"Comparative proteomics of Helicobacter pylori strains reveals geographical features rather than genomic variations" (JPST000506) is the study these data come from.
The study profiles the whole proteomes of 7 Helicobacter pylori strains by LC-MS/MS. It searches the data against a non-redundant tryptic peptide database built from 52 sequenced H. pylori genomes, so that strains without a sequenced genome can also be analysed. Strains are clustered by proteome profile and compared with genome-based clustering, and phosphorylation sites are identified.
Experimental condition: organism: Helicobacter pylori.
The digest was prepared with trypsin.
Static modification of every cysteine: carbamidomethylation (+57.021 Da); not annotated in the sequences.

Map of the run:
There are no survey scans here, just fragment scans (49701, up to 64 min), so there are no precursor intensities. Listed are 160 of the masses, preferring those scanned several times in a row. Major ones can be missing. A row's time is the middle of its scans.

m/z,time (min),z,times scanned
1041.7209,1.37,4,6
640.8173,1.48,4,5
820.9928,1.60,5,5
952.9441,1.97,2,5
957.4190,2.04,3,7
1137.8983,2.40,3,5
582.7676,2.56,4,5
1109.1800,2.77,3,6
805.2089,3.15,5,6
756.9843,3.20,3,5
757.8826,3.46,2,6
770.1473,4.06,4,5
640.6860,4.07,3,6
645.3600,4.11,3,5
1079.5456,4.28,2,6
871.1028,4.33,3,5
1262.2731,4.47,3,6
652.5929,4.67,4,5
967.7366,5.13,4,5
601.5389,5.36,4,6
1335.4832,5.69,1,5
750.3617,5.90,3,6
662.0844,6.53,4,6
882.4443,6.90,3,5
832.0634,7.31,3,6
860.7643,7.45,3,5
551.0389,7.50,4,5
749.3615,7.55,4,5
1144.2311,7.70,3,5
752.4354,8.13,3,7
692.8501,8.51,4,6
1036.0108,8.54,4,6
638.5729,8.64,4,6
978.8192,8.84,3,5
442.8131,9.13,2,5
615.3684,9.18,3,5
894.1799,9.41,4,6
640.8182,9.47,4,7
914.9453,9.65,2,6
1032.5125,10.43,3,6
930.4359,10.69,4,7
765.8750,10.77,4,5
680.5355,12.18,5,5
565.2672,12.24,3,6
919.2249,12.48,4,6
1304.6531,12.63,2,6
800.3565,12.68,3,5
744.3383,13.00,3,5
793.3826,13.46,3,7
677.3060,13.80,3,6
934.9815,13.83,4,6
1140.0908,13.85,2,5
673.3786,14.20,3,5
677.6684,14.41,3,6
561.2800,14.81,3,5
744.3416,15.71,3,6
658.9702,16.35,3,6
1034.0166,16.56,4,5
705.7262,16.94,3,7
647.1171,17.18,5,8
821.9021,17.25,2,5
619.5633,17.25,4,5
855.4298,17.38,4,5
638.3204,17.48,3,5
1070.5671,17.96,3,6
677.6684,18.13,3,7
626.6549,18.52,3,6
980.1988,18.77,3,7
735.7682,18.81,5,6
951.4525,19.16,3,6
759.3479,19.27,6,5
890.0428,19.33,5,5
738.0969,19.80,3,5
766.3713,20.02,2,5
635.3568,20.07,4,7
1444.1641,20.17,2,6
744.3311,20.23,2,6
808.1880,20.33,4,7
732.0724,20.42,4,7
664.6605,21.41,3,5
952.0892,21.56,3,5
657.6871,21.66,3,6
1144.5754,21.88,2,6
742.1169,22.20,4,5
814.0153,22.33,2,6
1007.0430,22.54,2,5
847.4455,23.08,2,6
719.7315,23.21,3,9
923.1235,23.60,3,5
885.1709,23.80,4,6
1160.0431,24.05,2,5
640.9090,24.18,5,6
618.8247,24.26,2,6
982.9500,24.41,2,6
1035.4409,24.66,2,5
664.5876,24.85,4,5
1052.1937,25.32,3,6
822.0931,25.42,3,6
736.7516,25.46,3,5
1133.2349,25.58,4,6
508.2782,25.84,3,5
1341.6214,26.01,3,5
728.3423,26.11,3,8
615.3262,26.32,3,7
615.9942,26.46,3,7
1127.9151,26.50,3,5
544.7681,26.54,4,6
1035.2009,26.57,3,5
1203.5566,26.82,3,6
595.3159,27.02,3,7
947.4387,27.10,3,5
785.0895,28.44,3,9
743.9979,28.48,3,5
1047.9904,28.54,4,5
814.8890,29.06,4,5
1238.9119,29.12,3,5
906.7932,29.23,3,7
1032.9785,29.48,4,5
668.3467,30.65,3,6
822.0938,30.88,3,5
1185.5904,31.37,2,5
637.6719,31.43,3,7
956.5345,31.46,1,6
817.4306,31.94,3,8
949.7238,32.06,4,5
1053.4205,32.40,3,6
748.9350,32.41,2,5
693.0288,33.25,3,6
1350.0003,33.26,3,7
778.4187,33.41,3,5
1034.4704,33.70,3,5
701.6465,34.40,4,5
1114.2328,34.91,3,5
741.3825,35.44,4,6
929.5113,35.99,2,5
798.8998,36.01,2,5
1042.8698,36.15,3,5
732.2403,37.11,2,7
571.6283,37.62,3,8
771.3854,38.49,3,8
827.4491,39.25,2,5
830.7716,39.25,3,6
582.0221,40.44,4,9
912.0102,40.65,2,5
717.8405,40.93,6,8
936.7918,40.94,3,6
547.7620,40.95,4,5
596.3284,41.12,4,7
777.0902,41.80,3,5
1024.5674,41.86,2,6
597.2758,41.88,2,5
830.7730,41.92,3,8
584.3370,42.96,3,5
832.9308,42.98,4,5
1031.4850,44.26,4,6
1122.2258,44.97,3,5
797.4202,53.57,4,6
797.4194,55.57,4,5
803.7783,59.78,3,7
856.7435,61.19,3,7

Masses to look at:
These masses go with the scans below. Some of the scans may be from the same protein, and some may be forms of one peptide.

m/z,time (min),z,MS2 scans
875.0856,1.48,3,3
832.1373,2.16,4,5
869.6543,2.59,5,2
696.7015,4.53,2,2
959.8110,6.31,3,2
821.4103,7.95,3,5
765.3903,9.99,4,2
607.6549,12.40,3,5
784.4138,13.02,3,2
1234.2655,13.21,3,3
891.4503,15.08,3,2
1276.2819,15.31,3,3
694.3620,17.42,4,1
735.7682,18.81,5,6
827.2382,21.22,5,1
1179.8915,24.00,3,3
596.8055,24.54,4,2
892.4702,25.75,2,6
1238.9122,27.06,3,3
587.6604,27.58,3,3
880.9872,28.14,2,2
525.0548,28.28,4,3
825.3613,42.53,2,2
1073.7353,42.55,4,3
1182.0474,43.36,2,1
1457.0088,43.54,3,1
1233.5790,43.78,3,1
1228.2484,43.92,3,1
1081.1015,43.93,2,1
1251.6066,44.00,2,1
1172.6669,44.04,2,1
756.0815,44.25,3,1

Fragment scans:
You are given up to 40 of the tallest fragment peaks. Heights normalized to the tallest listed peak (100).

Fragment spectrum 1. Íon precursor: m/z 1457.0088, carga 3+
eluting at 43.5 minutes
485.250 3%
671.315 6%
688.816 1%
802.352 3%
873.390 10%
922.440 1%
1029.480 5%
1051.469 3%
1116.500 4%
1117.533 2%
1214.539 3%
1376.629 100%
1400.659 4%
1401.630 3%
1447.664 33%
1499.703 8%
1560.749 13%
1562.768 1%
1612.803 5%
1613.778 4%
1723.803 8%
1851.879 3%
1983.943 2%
Leading candidate: KLEEYGAMEYSVVINASASDSAAMQYLAPYSGVAMGEYFR [good]
From: ATP synthase subunit alpha (atpA, P55987)
Ions assigned: y3 (485.25); y5 (671.32); y12^2+ (688.82); y6 (802.35); y7 (873.39); b8 (922.44); y9 (1029.48); b9 (1051.47); y10 (1116.50); b10 (1214.54); y12 (1376.63); y13 (1447.66); b13 (1499.70); y14 (1560.75); b14 (1612.80); y15 (1723.80); y16 (1851.88)

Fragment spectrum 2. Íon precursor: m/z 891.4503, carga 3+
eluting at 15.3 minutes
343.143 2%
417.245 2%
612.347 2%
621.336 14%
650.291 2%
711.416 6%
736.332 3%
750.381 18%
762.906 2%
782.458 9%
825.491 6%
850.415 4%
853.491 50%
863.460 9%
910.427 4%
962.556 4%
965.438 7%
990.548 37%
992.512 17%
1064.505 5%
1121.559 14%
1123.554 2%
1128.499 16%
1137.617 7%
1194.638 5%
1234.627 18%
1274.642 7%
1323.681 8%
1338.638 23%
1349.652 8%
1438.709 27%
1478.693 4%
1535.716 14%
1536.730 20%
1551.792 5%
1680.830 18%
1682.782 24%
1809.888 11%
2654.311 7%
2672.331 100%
Leading candidate: IRDNIVAAHFGEDLEEIEGFLER [firm]
From: Putative phosphate permease HP_1491 (HP_1491, O26024) (or a close relative)
Ions assigned: y3 (417.25); b5 (612.35); y5 (621.34); b6 (711.42); y6 (750.38); b7 (782.46); a8 (825.49); b8 (853.49); y7 (863.46); y15^2+ (910.43); a9 (962.56); b9 (990.55); y8 (992.51); y9 (1121.56); b10 (1137.62); b11 (1194.64); y10 (1234.63); b12 (1323.68); y11 (1349.65); b13 (1438.71); y12 (1478.69); y13 (1535.72); y13 iso1 (1536.73); b14 (1551.79); b15 (1680.83); y14 (1682.78); b16 (1809.89); parent (2672.33)
Another precursor seems to contribute: ITNEMFIQMTQPIYDSLM(+15.99)NVDR [z=3] - y5 (650.29); b6 (736.33); y7 (850.42); y8 (965.44); y9 (1128.50); y11 (1338.64)

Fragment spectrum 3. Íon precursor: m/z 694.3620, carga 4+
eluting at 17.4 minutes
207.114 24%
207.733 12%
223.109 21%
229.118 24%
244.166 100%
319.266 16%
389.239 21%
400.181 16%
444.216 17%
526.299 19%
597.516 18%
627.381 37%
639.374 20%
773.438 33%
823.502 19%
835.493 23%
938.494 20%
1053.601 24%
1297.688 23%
Leading candidate: VNGEIVSFSFGEVLNEETALIHIEK [good]
From: DUF2156 domain-containing protein (EGM89_03175, A0AB74KM29)
Ions assigned: y3 (389.24); b4 (400.18); y4 (526.30); y5 (639.37); y7 (823.50); y9 (1053.60)

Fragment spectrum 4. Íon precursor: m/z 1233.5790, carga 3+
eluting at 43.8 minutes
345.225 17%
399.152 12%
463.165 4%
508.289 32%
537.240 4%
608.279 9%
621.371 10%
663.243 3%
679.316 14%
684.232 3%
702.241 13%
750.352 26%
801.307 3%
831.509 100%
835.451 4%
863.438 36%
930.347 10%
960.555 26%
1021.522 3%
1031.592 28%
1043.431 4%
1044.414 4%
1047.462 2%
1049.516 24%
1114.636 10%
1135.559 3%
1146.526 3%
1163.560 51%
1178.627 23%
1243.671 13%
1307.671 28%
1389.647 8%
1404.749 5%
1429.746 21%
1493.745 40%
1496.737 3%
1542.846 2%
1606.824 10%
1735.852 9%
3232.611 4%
Leading candidate: DGLNHAAAIWNPEGDMGDVEIWEM(+15.99)AEPLLYLGR [firm]
From: Acetone carboxylase subunit alpha (AM496_06920, A0ABD4B4G7)
Ions assigned: y3 (345.23); internal-PEGD (399.15); internal-WEM(+15.99) (463.17); y4 (508.29); b5 (537.24); b6 (608.28); y5 (621.37); b7 (679.32); b8 (750.35); y7 (831.51); b9 (863.44); y8 (960.56); a10 (1021.52); y9 (1031.59); b10 (1049.52); a11 (1135.56); b11-17 (1146.53); b11 (1163.56); y10 (1178.63); y11-64 (1243.67); y11 (1307.67); b13 (1389.65); y12-64 (1429.75); y12 (1493.75); y13 (1606.82); y14 (1735.85)

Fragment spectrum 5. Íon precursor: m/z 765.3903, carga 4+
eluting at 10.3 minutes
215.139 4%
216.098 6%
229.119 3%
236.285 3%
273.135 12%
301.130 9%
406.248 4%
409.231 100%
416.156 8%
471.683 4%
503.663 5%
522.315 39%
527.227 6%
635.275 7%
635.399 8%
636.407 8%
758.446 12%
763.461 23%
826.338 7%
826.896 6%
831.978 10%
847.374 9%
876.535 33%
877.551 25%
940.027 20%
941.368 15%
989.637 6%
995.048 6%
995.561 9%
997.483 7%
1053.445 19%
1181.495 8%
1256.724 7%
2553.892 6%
Leading candidate: (+42.01)-M(+15.99)EQNHQNLQSQFFIEHILQILPHR [good]
From: a variant or close relative of 3-hydroxyacyl-[acyl-carrier-protein] dehydratase FabZ (fabZ, O25928)
Ions assigned: internal-QS (216.10); y3 (409.23); y4 (522.32); b8^2+ (527.23); y5 (635.40); y12^2+ (758.45); y6 (763.46); y13^2+ (831.98); y7 (876.54); y8 (989.64); y16-17^2+ (995.05); b8 (1053.45); b9 (1181.50)

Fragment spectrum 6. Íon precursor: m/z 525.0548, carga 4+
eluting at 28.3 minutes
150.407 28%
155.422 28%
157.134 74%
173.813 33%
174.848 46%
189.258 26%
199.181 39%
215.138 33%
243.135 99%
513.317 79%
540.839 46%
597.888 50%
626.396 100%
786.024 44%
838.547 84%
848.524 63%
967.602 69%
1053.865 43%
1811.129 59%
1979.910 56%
Leading candidate: ALENFSELLIEVILTHKK [good]
From: a variant or close relative of Formyltetrahydrofolate deformylase (purU, O25975)
Ions assigned: a2 (157.13); internal-LT (215.14); internal-LE (243.14); y4 (513.32); y9^2+ (540.84); y5 (626.40); y7 (838.55); y8 (967.60)

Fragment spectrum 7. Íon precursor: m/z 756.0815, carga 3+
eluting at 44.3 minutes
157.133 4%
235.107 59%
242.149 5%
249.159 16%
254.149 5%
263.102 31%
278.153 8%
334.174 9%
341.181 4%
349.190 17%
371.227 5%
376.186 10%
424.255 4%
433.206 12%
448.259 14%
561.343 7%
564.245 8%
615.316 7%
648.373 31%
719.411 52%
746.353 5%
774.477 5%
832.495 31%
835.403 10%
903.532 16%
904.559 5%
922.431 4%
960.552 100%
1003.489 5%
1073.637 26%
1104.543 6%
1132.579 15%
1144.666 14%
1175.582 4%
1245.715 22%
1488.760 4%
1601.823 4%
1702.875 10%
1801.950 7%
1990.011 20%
Leading candidate: DFLGMSLASVTAIGAIASLVAMK [firm]
From: Ubiquinol cytochrome C oxidoreductase (AA973_06480, A0A1A9HCZ4)
Ions assigned: a2 (235.11); internal-AIG (242.15); b2 (263.10); y2 (278.15); y3 (349.19); internal-LASV (371.23); b3 (376.19); b4 (433.21); y4 (448.26); y5 (561.34); b5 (564.25); y6 (648.37); y7 (719.41); b7-18 (746.35); y8 (832.50); b8 (835.40); y9 (903.53); b9 (922.43); y10 (960.55); b10-18 (1003.49); y11 (1073.64); b11-18 (1104.54); y12 (1144.67); b12-18 (1175.58); y13 (1245.72)
Another precursor seems to contribute: LYGMVTLDQIHEIMQTFVK [z=3] - b3 (334.17); y9 (1132.58); y13 (1601.82); y14 (1702.88); y15 (1801.95); y17 (1990.01)

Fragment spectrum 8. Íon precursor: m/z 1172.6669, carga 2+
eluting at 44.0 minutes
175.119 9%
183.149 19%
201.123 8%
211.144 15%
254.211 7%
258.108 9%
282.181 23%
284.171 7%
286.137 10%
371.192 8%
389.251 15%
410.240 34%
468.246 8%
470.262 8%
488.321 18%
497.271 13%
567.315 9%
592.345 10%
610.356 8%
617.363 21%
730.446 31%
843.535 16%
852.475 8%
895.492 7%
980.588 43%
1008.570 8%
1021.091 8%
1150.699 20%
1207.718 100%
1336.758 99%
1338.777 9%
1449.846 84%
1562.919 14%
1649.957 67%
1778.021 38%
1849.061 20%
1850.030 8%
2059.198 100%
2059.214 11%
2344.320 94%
Leading candidate: unknown

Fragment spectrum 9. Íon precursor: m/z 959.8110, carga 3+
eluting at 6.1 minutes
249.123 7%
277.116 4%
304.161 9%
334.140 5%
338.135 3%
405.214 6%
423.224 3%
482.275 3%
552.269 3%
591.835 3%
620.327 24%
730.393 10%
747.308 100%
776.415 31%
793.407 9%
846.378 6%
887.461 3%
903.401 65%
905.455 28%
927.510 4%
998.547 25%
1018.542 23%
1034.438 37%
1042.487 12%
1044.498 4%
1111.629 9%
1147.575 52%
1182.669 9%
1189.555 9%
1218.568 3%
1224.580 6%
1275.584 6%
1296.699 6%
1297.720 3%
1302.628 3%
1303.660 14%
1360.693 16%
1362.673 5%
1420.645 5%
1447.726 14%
Leading candidate: EPEITQLCAFLQSGGVEIEGVGSSELK [good]
From: UDP-N-acetylglucosamine 1-carboxyvinyltransferase (murA, A0AAW8XE33)
Ions assigned: b3-18 (338.14); b5-18 (552.27); y6 (620.33); y8 (776.42); b7-18 (793.41); y9 (905.46); y10 (1018.54); b9 (1042.49); y11 (1147.58); b10 (1189.56); b11 (1302.63); y13 (1303.66); y14 (1360.69); y15 (1447.73)

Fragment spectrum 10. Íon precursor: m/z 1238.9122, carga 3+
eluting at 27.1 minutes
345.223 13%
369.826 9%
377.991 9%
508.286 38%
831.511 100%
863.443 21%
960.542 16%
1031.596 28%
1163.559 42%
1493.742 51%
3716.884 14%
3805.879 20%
Against scan 4, this peptide measures about 16.00 Da heavier. The peaks in common include that scan's b9, b11, y3, y4, y7, y8, y9 and y12.
Leading candidate: DGLNHAAAIWNPEGDM(+15.99)GDVEIWEM(+15.99)AEPLLYLGR [good]
From: Acetone carboxylase subunit alpha (AM496_06920, A0ABD4B4G7)
Ions assigned: y3 (345.22); y4 (508.29); y7 (831.51); b9 (863.44); y8 (960.54); y9 (1031.60); b11 (1163.56); y12 (1493.74)

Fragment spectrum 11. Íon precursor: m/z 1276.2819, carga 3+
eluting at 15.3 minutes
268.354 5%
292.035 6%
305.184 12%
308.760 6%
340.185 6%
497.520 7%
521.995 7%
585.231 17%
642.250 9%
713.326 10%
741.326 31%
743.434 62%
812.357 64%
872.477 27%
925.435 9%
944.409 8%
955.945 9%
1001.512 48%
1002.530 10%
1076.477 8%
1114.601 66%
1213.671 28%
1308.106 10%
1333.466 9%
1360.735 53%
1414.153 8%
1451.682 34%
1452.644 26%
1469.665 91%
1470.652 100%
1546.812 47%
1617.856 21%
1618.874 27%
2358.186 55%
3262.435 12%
Leading candidate: SINYYHFN(+0.98)GSLTAPPCTEGVAWFVIEEPLEVSAK [good] or SIN(+0.98)YYHFNGSLTAPPCTEGVAWFVIEEPLEVSAK [speculative]
From: carbonic anhydrase (B0X41_06395, A0AB36KE54)
Ions assigned for the first candidate: y3 (305.18); internal-EPL (340.19); internal-PPCTE (585.23); y7 (743.43); y8 (872.48); b7 (925.44); y9 (1001.51); y18^2+ (1002.53); y10 (1114.60); y11 (1213.67); y12 (1360.74); b13-18 (1451.68); b13-17 (1452.64); b13 (1469.67); y13 (1546.81); y14 (1617.86); y21 (2358.19)

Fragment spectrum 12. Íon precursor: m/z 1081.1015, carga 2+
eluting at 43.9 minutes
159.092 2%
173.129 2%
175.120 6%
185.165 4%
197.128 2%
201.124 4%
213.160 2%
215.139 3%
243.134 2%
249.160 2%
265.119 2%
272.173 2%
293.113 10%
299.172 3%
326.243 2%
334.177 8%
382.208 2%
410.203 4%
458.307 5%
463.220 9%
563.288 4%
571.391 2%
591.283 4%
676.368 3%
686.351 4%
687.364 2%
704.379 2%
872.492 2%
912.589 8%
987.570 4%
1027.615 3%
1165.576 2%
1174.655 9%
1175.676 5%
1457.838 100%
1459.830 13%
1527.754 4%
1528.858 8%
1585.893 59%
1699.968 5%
Leading candidate: GLYEIGAPSVFDLEVLGLLR [fair] or GLYELGAPSVFDLEVLGLLR [speculative]
Mass alone cannot separate the I and L versions.
From: Indole-3-glycerol phosphate synthase (ECC12_04140, A0A438PU41)
Ions assigned for the first candidate: y1 (175.12); internal-VL-28 (185.17); internal-VL (213.16); internal-EI-28 (215.14); internal-EI (243.13); internal-YE-28 (265.12); internal-YE (293.11); b3 (334.18); y4 (458.31); b4 (463.22); y5 (571.39); b7-18 (686.35); y8 (912.59); y9 (1027.62); y13 (1457.84); y15 (1585.89)

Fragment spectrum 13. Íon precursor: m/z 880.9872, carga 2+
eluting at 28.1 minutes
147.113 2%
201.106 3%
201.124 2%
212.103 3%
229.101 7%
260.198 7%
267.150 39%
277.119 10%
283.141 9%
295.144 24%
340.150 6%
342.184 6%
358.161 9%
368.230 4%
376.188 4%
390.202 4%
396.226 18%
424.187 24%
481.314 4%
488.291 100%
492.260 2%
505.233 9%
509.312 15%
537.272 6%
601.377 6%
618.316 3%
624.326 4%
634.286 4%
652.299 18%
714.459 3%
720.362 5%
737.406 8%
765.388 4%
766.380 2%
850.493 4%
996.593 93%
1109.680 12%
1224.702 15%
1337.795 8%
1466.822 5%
Leading candidate: FFELDIPNALIPMIK [firm]
From: Acid--amine ligase YgiC (ygiC, A0AAD1G4H9)
Ions assigned: y1 (147.11); internal-PM-28 (201.11); internal-PN (212.10); internal-PM (229.10); y2 (260.20); a2 (267.15); internal-FE (277.12); internal-PNA (283.14); b2 (295.14); internal-ELD-18 (340.15); internal-IPM (342.18); internal-ELD (358.16); internal-FEL (390.20); internal-IPNA (396.23); b3 (424.19); y4 (488.29); internal-FELD (505.23); internal-PNALI (509.31); b4 (537.27); y5 (601.38); b5-18 (634.29); b5 (652.30); y6 (714.46); b6 (765.39); y9 (996.59); y10 (1109.68); y11 (1224.70); y12 (1337.80); y13 (1466.82)

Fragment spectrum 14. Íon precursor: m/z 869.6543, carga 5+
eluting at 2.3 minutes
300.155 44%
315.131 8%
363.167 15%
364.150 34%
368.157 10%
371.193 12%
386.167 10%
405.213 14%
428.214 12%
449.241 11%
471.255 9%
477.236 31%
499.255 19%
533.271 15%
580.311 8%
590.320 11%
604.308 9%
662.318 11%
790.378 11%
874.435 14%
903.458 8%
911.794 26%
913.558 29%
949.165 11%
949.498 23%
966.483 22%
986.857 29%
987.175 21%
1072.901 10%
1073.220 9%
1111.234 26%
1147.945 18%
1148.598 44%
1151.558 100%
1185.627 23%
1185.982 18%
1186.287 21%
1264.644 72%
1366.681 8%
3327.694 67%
Leading candidate: ADIAGAYQIINQQLLLNEFSHLTYANREEDLGLEGLRR [good]
From: DUF2156 domain-containing protein (EGM89_03175, A0AB74KM29)
Ions assigned: b3 (300.16); internal-AYQ (363.17); internal-EFS (364.15); b4 (371.19); internal-YQI (405.21); b5 (428.21); internal-LTYA (449.24); a6 (471.26); b6 (499.26); b7 (662.32); b8 (790.38); b9 (903.46); y8 (913.56); y24^3+ (949.17); y24^3+ iso1 (949.50); y25^3+ (986.86); y29^3+ (1147.95); y30^3+ (1185.63); y23^2+ (1366.68)

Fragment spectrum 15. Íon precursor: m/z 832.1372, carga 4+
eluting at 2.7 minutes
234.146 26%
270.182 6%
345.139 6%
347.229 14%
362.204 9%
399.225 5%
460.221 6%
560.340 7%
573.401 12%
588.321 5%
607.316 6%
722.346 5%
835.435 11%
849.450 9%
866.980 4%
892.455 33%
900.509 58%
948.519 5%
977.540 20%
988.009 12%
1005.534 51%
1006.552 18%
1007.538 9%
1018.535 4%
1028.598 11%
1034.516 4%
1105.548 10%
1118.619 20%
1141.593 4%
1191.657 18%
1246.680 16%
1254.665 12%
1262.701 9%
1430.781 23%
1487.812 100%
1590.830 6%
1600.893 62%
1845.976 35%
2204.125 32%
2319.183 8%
Leading candidate: TLEEIGLDWHTNDDMSSYIADEMVVVSQK [tentative]
From: Acid--amine ligase YgiC (ygiC, A0AAD1G4H9), if the peptide is right
Ions assigned: y3 (362.20); y5 (560.34); y9 (1034.52); y10 (1105.55)
Another precursor seems to contribute: LGVEAEVHGIIGATENMIGPAAYKPDDILISK [z=4] - y2 (234.15); b3 (270.18); y3 (347.23); b4 (399.23); y5 (573.40); b8 (835.44); b9 (892.46); y8 (900.51); b10 (1005.53); y9 (1028.60); b11 (1118.62); y10 (1191.66); b13 (1246.68); y11 (1262.70); y13 (1430.78); y14 (1487.81); y15 (1600.89); y17 (1845.98); y21 (2204.13)

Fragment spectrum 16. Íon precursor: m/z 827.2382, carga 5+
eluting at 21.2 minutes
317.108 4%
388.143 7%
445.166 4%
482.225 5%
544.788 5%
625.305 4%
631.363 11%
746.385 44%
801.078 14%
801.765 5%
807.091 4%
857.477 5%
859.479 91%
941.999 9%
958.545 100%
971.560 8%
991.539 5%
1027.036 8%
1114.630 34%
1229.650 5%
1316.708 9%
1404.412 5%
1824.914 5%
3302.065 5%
Leading candidate: HASSLIVHQDLFISHYQLLESLVQGSDGVVLDEELLK [good]
From: Indole-3-glycerol phosphate synthase (ECC12_04140, A0A438PU41)
Ions assigned: internal-GSDG (317.11); internal-QGSD (388.14); b10^2+ (544.79); y5 (631.36); y6 (746.39); b21^3+ (807.09); y16^2+ (857.48); y7 (859.48); y8 (958.55); y10 (1114.63); y11 (1229.65); y12 (1316.71)

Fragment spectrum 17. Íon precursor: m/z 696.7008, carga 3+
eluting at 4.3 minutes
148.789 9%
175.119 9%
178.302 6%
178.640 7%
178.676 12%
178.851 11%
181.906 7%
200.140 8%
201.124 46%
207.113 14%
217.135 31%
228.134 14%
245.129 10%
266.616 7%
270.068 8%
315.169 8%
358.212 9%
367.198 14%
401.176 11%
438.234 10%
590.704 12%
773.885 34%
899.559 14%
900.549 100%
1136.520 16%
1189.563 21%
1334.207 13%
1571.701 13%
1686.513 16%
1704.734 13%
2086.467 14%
Leading candidate: none found

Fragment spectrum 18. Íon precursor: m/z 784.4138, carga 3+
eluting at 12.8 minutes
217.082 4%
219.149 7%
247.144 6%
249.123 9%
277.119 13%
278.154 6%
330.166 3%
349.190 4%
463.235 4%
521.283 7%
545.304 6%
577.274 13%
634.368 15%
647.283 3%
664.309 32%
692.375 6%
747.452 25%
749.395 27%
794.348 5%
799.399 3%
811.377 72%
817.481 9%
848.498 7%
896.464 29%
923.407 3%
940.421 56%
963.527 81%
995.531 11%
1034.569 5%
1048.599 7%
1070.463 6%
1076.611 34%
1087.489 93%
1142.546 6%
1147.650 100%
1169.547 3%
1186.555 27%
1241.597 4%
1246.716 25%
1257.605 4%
Leading candidate: no peptide assigned
A peptide near this m/z would explain some peaks: GVAANLEEDSVGVIVFGFGNNIK [z=3] - y5 (545.30); y6 (692.38); y7 (749.40); y8 (896.46); y9 (995.53); b13 (1241.60)

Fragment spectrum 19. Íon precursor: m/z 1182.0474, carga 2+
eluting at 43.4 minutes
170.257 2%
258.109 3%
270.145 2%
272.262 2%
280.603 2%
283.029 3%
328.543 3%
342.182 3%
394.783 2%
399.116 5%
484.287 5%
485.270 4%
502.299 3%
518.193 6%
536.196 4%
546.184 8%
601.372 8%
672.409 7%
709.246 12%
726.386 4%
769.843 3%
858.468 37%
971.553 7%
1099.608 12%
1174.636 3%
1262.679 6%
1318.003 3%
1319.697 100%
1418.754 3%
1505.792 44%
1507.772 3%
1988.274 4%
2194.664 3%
Leading candidate: EDDGFYMSVGYQIGEAVQQVK [firm]
From: SabA N-terminal extracellular adhesion domain-containing protein (BB451_04060, A0AB73QFC4)
Ions assigned: internal-GEA (258.11); b4-18 (399.12); y4-18 (484.29); y4-17 (485.27); y4 (502.30); b5-18 (546.18); y5 (601.37); y6 (672.41); b6-18 (709.25); y8 (858.47); y9 (971.55); y10 (1099.61); y11 (1262.68); y12 (1319.70); y13 (1418.75); y14 (1505.79)

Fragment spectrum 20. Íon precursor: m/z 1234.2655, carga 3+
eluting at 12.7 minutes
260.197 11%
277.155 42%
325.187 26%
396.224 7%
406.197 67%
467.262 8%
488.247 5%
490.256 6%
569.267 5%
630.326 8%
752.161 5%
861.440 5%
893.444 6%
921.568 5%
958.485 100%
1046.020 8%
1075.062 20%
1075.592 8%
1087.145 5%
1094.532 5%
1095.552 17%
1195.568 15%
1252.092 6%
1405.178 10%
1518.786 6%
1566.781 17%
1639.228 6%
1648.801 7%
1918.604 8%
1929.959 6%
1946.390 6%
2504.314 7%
Leading candidate: YLEYPQVAAYLGQDGTNAVEFYLHPNGDISDLK [good]
From: Energy transducer TonB (HG562_03990, A0AAE7P672)
Ions assigned: y2 (260.20); b2 (277.16); internal-PQV (325.19); internal-PQVA (396.22); b3 (406.20); internal-PQVAA (467.26); b4 (569.27); internal-PQVAAY (630.33); y8 (861.44); b7 (893.44); y9 (958.49); y20-17^2+ (1094.53); y10 (1095.55); y22^2+ (1195.57); y23^2+ (1252.09); y13 (1518.79); y29^2+ (1566.78)

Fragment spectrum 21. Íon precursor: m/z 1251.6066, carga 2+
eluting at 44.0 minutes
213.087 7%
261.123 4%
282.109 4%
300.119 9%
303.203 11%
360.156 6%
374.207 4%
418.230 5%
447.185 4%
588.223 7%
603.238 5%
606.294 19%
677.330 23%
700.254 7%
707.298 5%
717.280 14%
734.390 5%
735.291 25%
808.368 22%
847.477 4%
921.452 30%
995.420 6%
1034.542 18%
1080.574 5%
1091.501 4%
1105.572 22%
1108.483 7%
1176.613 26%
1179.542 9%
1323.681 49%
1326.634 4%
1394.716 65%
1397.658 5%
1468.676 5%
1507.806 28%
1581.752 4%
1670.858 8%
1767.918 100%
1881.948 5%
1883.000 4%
Leading candidate: FPDSSSNPYLAFAAILMAGMDGVK [firm]
From: Glutamine synthetase (glnA, P94845)
Ions assigned: internal-PD (213.09); internal-PY (261.12); internal-PDS-18 (282.11); internal-PDS (300.12); y3 (303.20); b3 (360.16); internal-PYL (374.21); y4 (418.23); b4 (447.19); internal-PDSSSN (588.22); b6-18 (603.24); y6 (606.29); y7 (677.33); a7 (707.30); b7-18 (717.28); b7 (735.29); y8 (808.37); y9 (921.45); b9 (995.42); y10 (1034.54); y11 (1105.57); b10 (1108.48); y12 (1176.61); b11 (1179.54); y13 (1323.68); y14 (1394.72); b13 (1397.66); b14 (1468.68); y15 (1507.81); b15 (1581.75); y16 (1670.86); y17 (1767.92); y18 (1881.95)

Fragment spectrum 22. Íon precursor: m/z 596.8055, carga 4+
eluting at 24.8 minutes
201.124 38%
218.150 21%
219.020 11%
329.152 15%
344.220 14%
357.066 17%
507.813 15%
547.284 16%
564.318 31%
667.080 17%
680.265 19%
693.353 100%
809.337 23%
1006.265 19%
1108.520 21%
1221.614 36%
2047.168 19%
Leading candidate: LSVGIEHEQDLLEDLEQAFAK [good]
From: a variant or close relative of Cystathionine gamma-synthase (metB, Q9ZMW7)
Ions assigned: b2 (201.12); y2 (218.15); y5-17 (547.28); y5 (564.32); y6 (693.35); b10 (1108.52); b11 (1221.61)

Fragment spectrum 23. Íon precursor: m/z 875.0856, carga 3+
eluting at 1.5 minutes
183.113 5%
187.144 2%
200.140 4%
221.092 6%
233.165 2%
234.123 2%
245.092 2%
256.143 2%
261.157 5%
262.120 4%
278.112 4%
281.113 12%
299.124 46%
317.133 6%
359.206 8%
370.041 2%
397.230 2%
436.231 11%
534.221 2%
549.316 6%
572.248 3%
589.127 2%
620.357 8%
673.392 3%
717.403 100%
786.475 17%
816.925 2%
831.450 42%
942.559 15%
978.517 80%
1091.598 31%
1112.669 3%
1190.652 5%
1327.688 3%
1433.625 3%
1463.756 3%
Leading candidate: GSQNFMFGYGAGTDVLFNPAIFNR [good]
From: a variant or close relative of Uncharacterized protein (BIZ48_00040, A0A086RS75)
Ions assigned: internal-GY (221.09); internal-NF-28 (234.12); internal-NF (262.12); internal-GYG (278.11); y6^2+ (359.21); y3 (436.23); b5 (534.22); y4 (549.32); y5 (620.36); y6 (717.40); y7 (831.45); y8 (978.52); y9 (1091.60); y10 (1190.65); y13 (1463.76)

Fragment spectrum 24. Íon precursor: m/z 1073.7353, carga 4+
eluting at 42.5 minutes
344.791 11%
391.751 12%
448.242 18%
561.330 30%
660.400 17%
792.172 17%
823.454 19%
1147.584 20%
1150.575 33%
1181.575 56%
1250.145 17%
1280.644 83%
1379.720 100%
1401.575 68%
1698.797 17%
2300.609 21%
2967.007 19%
Leading candidate: VVFTYDCLDSFHDNEPHMGGYSNNIVVDENYVISVDK [tentative]
From: a variant or close relative of Alcohol dehydrogenase (BIZ48_05780, A0A1Q9J8M6), if the peptide is right
Ions assigned: y4 (448.24); y5 (561.33); y6 (660.40); y7 (823.45); y10 (1181.58); y11 (1280.64); y12 (1379.72)

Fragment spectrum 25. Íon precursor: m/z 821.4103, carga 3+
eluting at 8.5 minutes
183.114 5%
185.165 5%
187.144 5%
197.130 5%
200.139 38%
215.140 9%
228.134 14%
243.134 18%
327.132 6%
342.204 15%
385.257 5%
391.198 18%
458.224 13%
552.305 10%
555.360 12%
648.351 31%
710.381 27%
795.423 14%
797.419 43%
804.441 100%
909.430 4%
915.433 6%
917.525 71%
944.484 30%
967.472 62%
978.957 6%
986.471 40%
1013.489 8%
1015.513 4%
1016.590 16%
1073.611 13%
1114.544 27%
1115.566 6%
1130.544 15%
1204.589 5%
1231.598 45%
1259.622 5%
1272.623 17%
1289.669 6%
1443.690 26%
Leading candidate: not identified
A peptide near this m/z would explain some peaks: NLYLAAETEALSAFGDGSVYLEK [z=3] - b2 (228.13); b3 (391.20); y4 (552.31); y7 (795.42); y9 (967.47); y10 (1114.54)

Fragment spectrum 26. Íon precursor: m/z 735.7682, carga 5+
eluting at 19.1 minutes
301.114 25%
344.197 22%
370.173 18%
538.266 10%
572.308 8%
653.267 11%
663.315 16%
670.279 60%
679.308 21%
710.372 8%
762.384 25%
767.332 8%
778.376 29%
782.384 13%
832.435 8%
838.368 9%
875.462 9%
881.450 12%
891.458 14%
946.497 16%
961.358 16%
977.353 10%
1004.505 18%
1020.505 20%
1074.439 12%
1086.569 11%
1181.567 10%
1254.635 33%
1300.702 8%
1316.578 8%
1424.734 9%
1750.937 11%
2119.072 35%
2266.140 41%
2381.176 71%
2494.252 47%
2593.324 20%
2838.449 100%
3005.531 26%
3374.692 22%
Leading candidate: no reliable match
A peptide near this m/z would explain some peaks: QDMVDDQELLELVEM(+15.99)EVR [z=3] - y5 (679.31); y6 (778.38); y7 (891.46); b8 (961.36); y8 (1020.51); b9 (1074.44)

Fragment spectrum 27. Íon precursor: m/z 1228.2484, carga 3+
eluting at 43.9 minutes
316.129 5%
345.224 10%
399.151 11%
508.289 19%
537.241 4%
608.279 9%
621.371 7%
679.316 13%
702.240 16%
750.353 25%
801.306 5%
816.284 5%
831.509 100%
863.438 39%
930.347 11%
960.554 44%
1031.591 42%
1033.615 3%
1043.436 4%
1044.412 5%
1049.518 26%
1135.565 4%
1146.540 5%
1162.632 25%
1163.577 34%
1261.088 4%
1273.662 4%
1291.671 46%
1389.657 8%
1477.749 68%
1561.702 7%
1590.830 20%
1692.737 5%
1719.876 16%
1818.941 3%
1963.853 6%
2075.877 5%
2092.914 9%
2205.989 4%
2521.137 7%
Compared with scan 4, the neutral mass is about 15.99 Da lighter. Recurring here: that scan's b10, b13, y3, y4, y5, y7, y8 and y9. Moved by the same mass: scan 4's y10 to 1162.63, y11 to 1291.67, y12 to 1477.75, y13 to 1590.83, y14 to 1719.88.
Leading candidate: DGLNHAAAIWNPEGDMGDVEIWEMAEPLLYLGR [firm]
From: Acetone carboxylase subunit alpha (AM496_06920, A0ABD4B4G7)
Ions assigned: internal-WE (316.13); y3 (345.22); internal-PEGD (399.15); y4 (508.29); b5 (537.24); b6 (608.28); y5 (621.37); b7 (679.32); b8 (750.35); y7 (831.51); b9 (863.44); y8 (960.55); y9 (1031.59); b10 (1049.52); b11-17 (1146.54); y10 (1162.63); y11-18 (1273.66); y11 (1291.67); b13 (1389.66); y12 (1477.75); b15 (1561.70); y13 (1590.83); b16 (1692.74); y14 (1719.88); y15 (1818.94); b19 (1963.85); b20-17 (2075.88); b20 (2092.91); b21 (2205.99)

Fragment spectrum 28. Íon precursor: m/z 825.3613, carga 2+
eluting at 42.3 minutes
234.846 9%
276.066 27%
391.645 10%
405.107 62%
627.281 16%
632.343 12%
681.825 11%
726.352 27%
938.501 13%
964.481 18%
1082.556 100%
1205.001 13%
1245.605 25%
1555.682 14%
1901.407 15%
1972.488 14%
Leading candidate: CDEYGSIVVDFSMK [good]
From: Thioredoxin reductase (trxB, P56431)
Ions assigned: b2 (276.07); b3 (405.11); y5 (627.28); y6 (726.35); y8 (938.50); y10 (1082.56); y11 (1245.61)

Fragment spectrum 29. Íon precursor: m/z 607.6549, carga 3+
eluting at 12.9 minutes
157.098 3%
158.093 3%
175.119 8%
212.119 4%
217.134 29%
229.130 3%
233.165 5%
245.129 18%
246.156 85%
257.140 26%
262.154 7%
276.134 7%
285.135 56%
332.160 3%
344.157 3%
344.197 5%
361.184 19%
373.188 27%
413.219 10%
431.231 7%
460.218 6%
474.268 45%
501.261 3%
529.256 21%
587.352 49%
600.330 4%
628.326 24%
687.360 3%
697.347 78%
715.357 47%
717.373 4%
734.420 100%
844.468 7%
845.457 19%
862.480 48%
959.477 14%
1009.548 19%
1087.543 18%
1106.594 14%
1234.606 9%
Leading candidate: HFPFVSPFQFILDAR [firm]
From: TonB-dependent receptor family protein (F7218_02790, A0A7K1NZE2)
Ions assigned: y1-17 (158.09); y1 (175.12); internal-FP-28 (217.13); y2-17 (229.13); internal-FP (245.13); y2 (246.16); a2 (257.14); internal-FQ (276.13); b2 (285.14); internal-SPF (332.16); y3-17 (344.16); internal-PFV (344.20); y3 (361.18); internal-PFQ (373.19); internal-PFVS (431.23); internal-SPFQ (460.22); y4 (474.27); a4 (501.26); b4 (529.26); y5 (587.35); a5 (600.33); b5 (628.33); a6 (687.36); b6-18 (697.35); b6 (715.36); y6 (734.42); y7-18 (844.47); y7-17 (845.46); y7 (862.48); b8 (959.48); y8 (1009.55); b9 (1087.54); y9 (1106.59); b10 (1234.61)

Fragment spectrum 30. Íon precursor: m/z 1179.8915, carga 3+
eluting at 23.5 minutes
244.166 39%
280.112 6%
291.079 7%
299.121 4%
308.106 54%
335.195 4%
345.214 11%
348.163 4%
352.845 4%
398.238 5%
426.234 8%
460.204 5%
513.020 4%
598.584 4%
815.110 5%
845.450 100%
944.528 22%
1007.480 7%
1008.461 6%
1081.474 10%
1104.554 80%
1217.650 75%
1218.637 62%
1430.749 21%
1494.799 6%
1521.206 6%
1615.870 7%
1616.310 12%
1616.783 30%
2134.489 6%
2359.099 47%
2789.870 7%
Leading candidate: FCPTGGISADNMHSYLNLENVLCVGGSWLTPK [good]
From: 2-dehydro-3-deoxy-phosphogluconate aldolase (F7218_06750, A0A7K1P1I2)
Ions assigned: y2 (244.17); a2 (280.11); b2 (308.11); y3 (345.21); internal-PTGGI (426.23); y8 (845.45); y9 (944.53); y10 (1104.55); y11 (1217.65); y13 (1430.75)

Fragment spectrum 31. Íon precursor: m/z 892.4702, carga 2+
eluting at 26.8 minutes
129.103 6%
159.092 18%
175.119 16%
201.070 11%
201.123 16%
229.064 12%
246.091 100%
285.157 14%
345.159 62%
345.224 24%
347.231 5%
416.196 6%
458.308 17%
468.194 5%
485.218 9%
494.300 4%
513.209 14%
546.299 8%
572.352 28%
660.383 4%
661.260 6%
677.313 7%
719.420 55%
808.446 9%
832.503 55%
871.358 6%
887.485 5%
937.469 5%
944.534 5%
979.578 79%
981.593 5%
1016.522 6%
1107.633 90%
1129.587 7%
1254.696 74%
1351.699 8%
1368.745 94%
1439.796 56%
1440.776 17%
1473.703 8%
Leading candidate: MNVANFQFLFNLGLR [firm]
From: SabA N-terminal extracellular adhesion domain-containing protein (BB451_04060, A0AB73QFC4)
Ions assigned: y1 (175.12); b2-17 (229.06); b2 (246.09); internal-NVA (285.16); b3 (345.16); y3 (345.22); b4 (416.20); y4 (458.31); b5-17 (513.21); y5 (572.35); b6 (677.31); y6 (719.42); y7 (832.50); y8 (979.58); y9 (1107.63); y10 (1254.70); y11 (1368.75); y12 (1439.80)

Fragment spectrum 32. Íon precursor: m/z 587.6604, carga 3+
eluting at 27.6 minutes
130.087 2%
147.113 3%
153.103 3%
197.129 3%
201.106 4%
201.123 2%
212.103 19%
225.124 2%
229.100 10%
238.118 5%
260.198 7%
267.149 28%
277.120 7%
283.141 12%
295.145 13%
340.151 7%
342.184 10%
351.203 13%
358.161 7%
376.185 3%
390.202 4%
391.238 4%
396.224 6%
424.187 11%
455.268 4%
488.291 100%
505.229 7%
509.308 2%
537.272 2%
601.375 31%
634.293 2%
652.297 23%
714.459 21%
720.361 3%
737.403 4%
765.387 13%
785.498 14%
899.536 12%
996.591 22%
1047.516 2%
The same neutral mass as scan 13, in a different charge state. Recurring here: that scan's b5, b6, y1, y2, y4, y5, y6 and y9.
Leading candidate: FFELDIPNALIPMIK [firm]
From: Acid--amine ligase YgiC (ygiC, A0AAD1G4H9)
Ions assigned: y1-17 (130.09); y1 (147.11); internal-PM-28 (201.11); internal-PN (212.10); internal-PM (229.10); y2 (260.20); a2 (267.15); internal-FE (277.12); internal-PNA (283.14); b2 (295.15); internal-ELD-18 (340.15); internal-IPM (342.18); internal-ELD (358.16); internal-FEL (390.20); y3 (391.24); internal-IPNA (396.22); b3 (424.19); internal-LIPM (455.27); y4 (488.29); internal-FELD (505.23); internal-PNALI (509.31); b4 (537.27); y5 (601.38); b5-18 (634.29); b5 (652.30); y6 (714.46); b6 (765.39); y7 (785.50); y8 (899.54); y9 (996.59); b9 (1047.52)

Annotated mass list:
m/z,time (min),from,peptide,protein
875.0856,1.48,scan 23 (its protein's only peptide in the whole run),GSQNFMFGYGAGTDVLFNPAIFNR,a variant or close relative of Uncharacterized protein (A0A086RS75) (rests on one peptide)
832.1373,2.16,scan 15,TLEEIGLDWHTNDDMSSYIADEMVVVSQK (uncertain),"ygiC, if the peptide is right"
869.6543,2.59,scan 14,ADIAGAYQIINQQLLLNEFSHLTYANREEDLGLEGLRR,DUF2156 domain-containing protein (A0AB74KM29)
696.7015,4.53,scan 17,no label,-
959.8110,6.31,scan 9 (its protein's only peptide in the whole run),EPEITQLCAFLQSGGVEIEGVGSSELK,murA (rests on one peptide)
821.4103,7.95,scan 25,no label,-
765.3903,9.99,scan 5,(+42.01)-M(+15.99)EQNHQNLQSQFFIEHILQILPHR,a variant or close relative of fabZ
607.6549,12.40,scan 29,HFPFVSPFQFILDAR,TonB-dependent receptor family protein (A0A7K1NZE2)
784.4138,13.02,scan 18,no label,-
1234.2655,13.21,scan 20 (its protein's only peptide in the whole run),YLEYPQVAAYLGQDGTNAVEFYLHPNGDISDLK,Energy transducer TonB (A0AAE7P672) (rests on one peptide)
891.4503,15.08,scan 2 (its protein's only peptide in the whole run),IRDNIVAAHFGEDLEEIEGFLER,HP_1491 (or a close relative) (rests on one peptide)
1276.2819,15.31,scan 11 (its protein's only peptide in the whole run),SINYYHFN(+0.98)GSLTAPPCTEGVAWFVIEEPLEVSAK,carbonic anhydrase (A0AB36KE54) (rests on one peptide)
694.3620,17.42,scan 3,VNGEIVSFSFGEVLNEETALIHIEK,DUF2156 domain-containing protein (A0AB74KM29)
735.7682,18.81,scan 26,no label,-
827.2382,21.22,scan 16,HASSLIVHQDLFISHYQLLESLVQGSDGVVLDEELLK,Indole-3-glycerol phosphate synthase (A0A438PU41)
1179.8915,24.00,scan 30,FCPTGGISADNMHSYLNLENVLCVGGSWLTPK,2-dehydro-3-deoxy-phosphogluconate aldolase (A0A7K1P1I2)
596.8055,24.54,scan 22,LSVGIEHEQDLLEDLEQAFAK,a variant or close relative of metB
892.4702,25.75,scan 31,MNVANFQFLFNLGLR,SabA N-terminal extracellular adhesion domain-containing protein (A0AB73QFC4)
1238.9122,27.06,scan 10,DGLNHAAAIWNPEGDM(+15.99)GDVEIWEM(+15.99)AEPLLYLGR,Acetone carboxylase subunit alpha (A0ABD4B4G7)
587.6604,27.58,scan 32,FFELDIPNALIPMIK,ygiC
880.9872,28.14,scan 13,FFELDIPNALIPMIK,ygiC
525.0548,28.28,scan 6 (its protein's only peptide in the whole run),ALENFSELLIEVILTHKK,a variant or close relative of purU (rests on one peptide)
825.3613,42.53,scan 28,CDEYGSIVVDFSMK,trxB
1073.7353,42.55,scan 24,VVFTYDCLDSFHDNEPHMGGYSNNIVVDENYVISVDK (uncertain),"a variant or close relative of Alcohol dehydrogenase (A0A1Q9J8M6), if the peptide is right"
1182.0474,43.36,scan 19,EDDGFYMSVGYQIGEAVQQVK,SabA N-terminal extracellular adhesion domain-containing protein (A0AB73QFC4)
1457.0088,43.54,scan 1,KLEEYGAMEYSVVINASASDSAAMQYLAPYSGVAMGEYFR,atpA
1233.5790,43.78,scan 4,DGLNHAAAIWNPEGDMGDVEIWEM(+15.99)AEPLLYLGR,Acetone carboxylase subunit alpha (A0ABD4B4G7)
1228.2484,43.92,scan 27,DGLNHAAAIWNPEGDMGDVEIWEMAEPLLYLGR,Acetone carboxylase subunit alpha (A0ABD4B4G7)
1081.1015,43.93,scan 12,GLYEIGAPSVFDLEVLGLLR (I or L uncertain),Indole-3-glycerol phosphate synthase (A0A438PU41)
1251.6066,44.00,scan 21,FPDSSSNPYLAFAAILMAGMDGVK,glnA
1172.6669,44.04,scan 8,no label,-
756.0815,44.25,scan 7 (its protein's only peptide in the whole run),DFLGMSLASVTAIGAIASLVAMK,Ubiquinol cytochrome C oxidoreductase (A0A1A9HCZ4) (rests on one peptide)

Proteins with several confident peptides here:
- Scans 3 and 14: 2 peptides of DUF2156 domain-containing protein (EGM89_03175, A0AB74KM29). These scans cover residues 206-230 and 233-270 of its 290 residues.
- Scans 12 and 16: 2 peptides of Indole-3-glycerol phosphate synthase (ECC12_04140, A0A438PU41). These scans cover residues 74-93 and 95-131 of its 185 residues.
- Scans 19 and 31: 2 peptides of SabA N-terminal extracellular adhesion domain-containing protein (BB451_04060, A0AB73QFC4). These scans cover residues 21-41 and 625-639 of its 695 residues.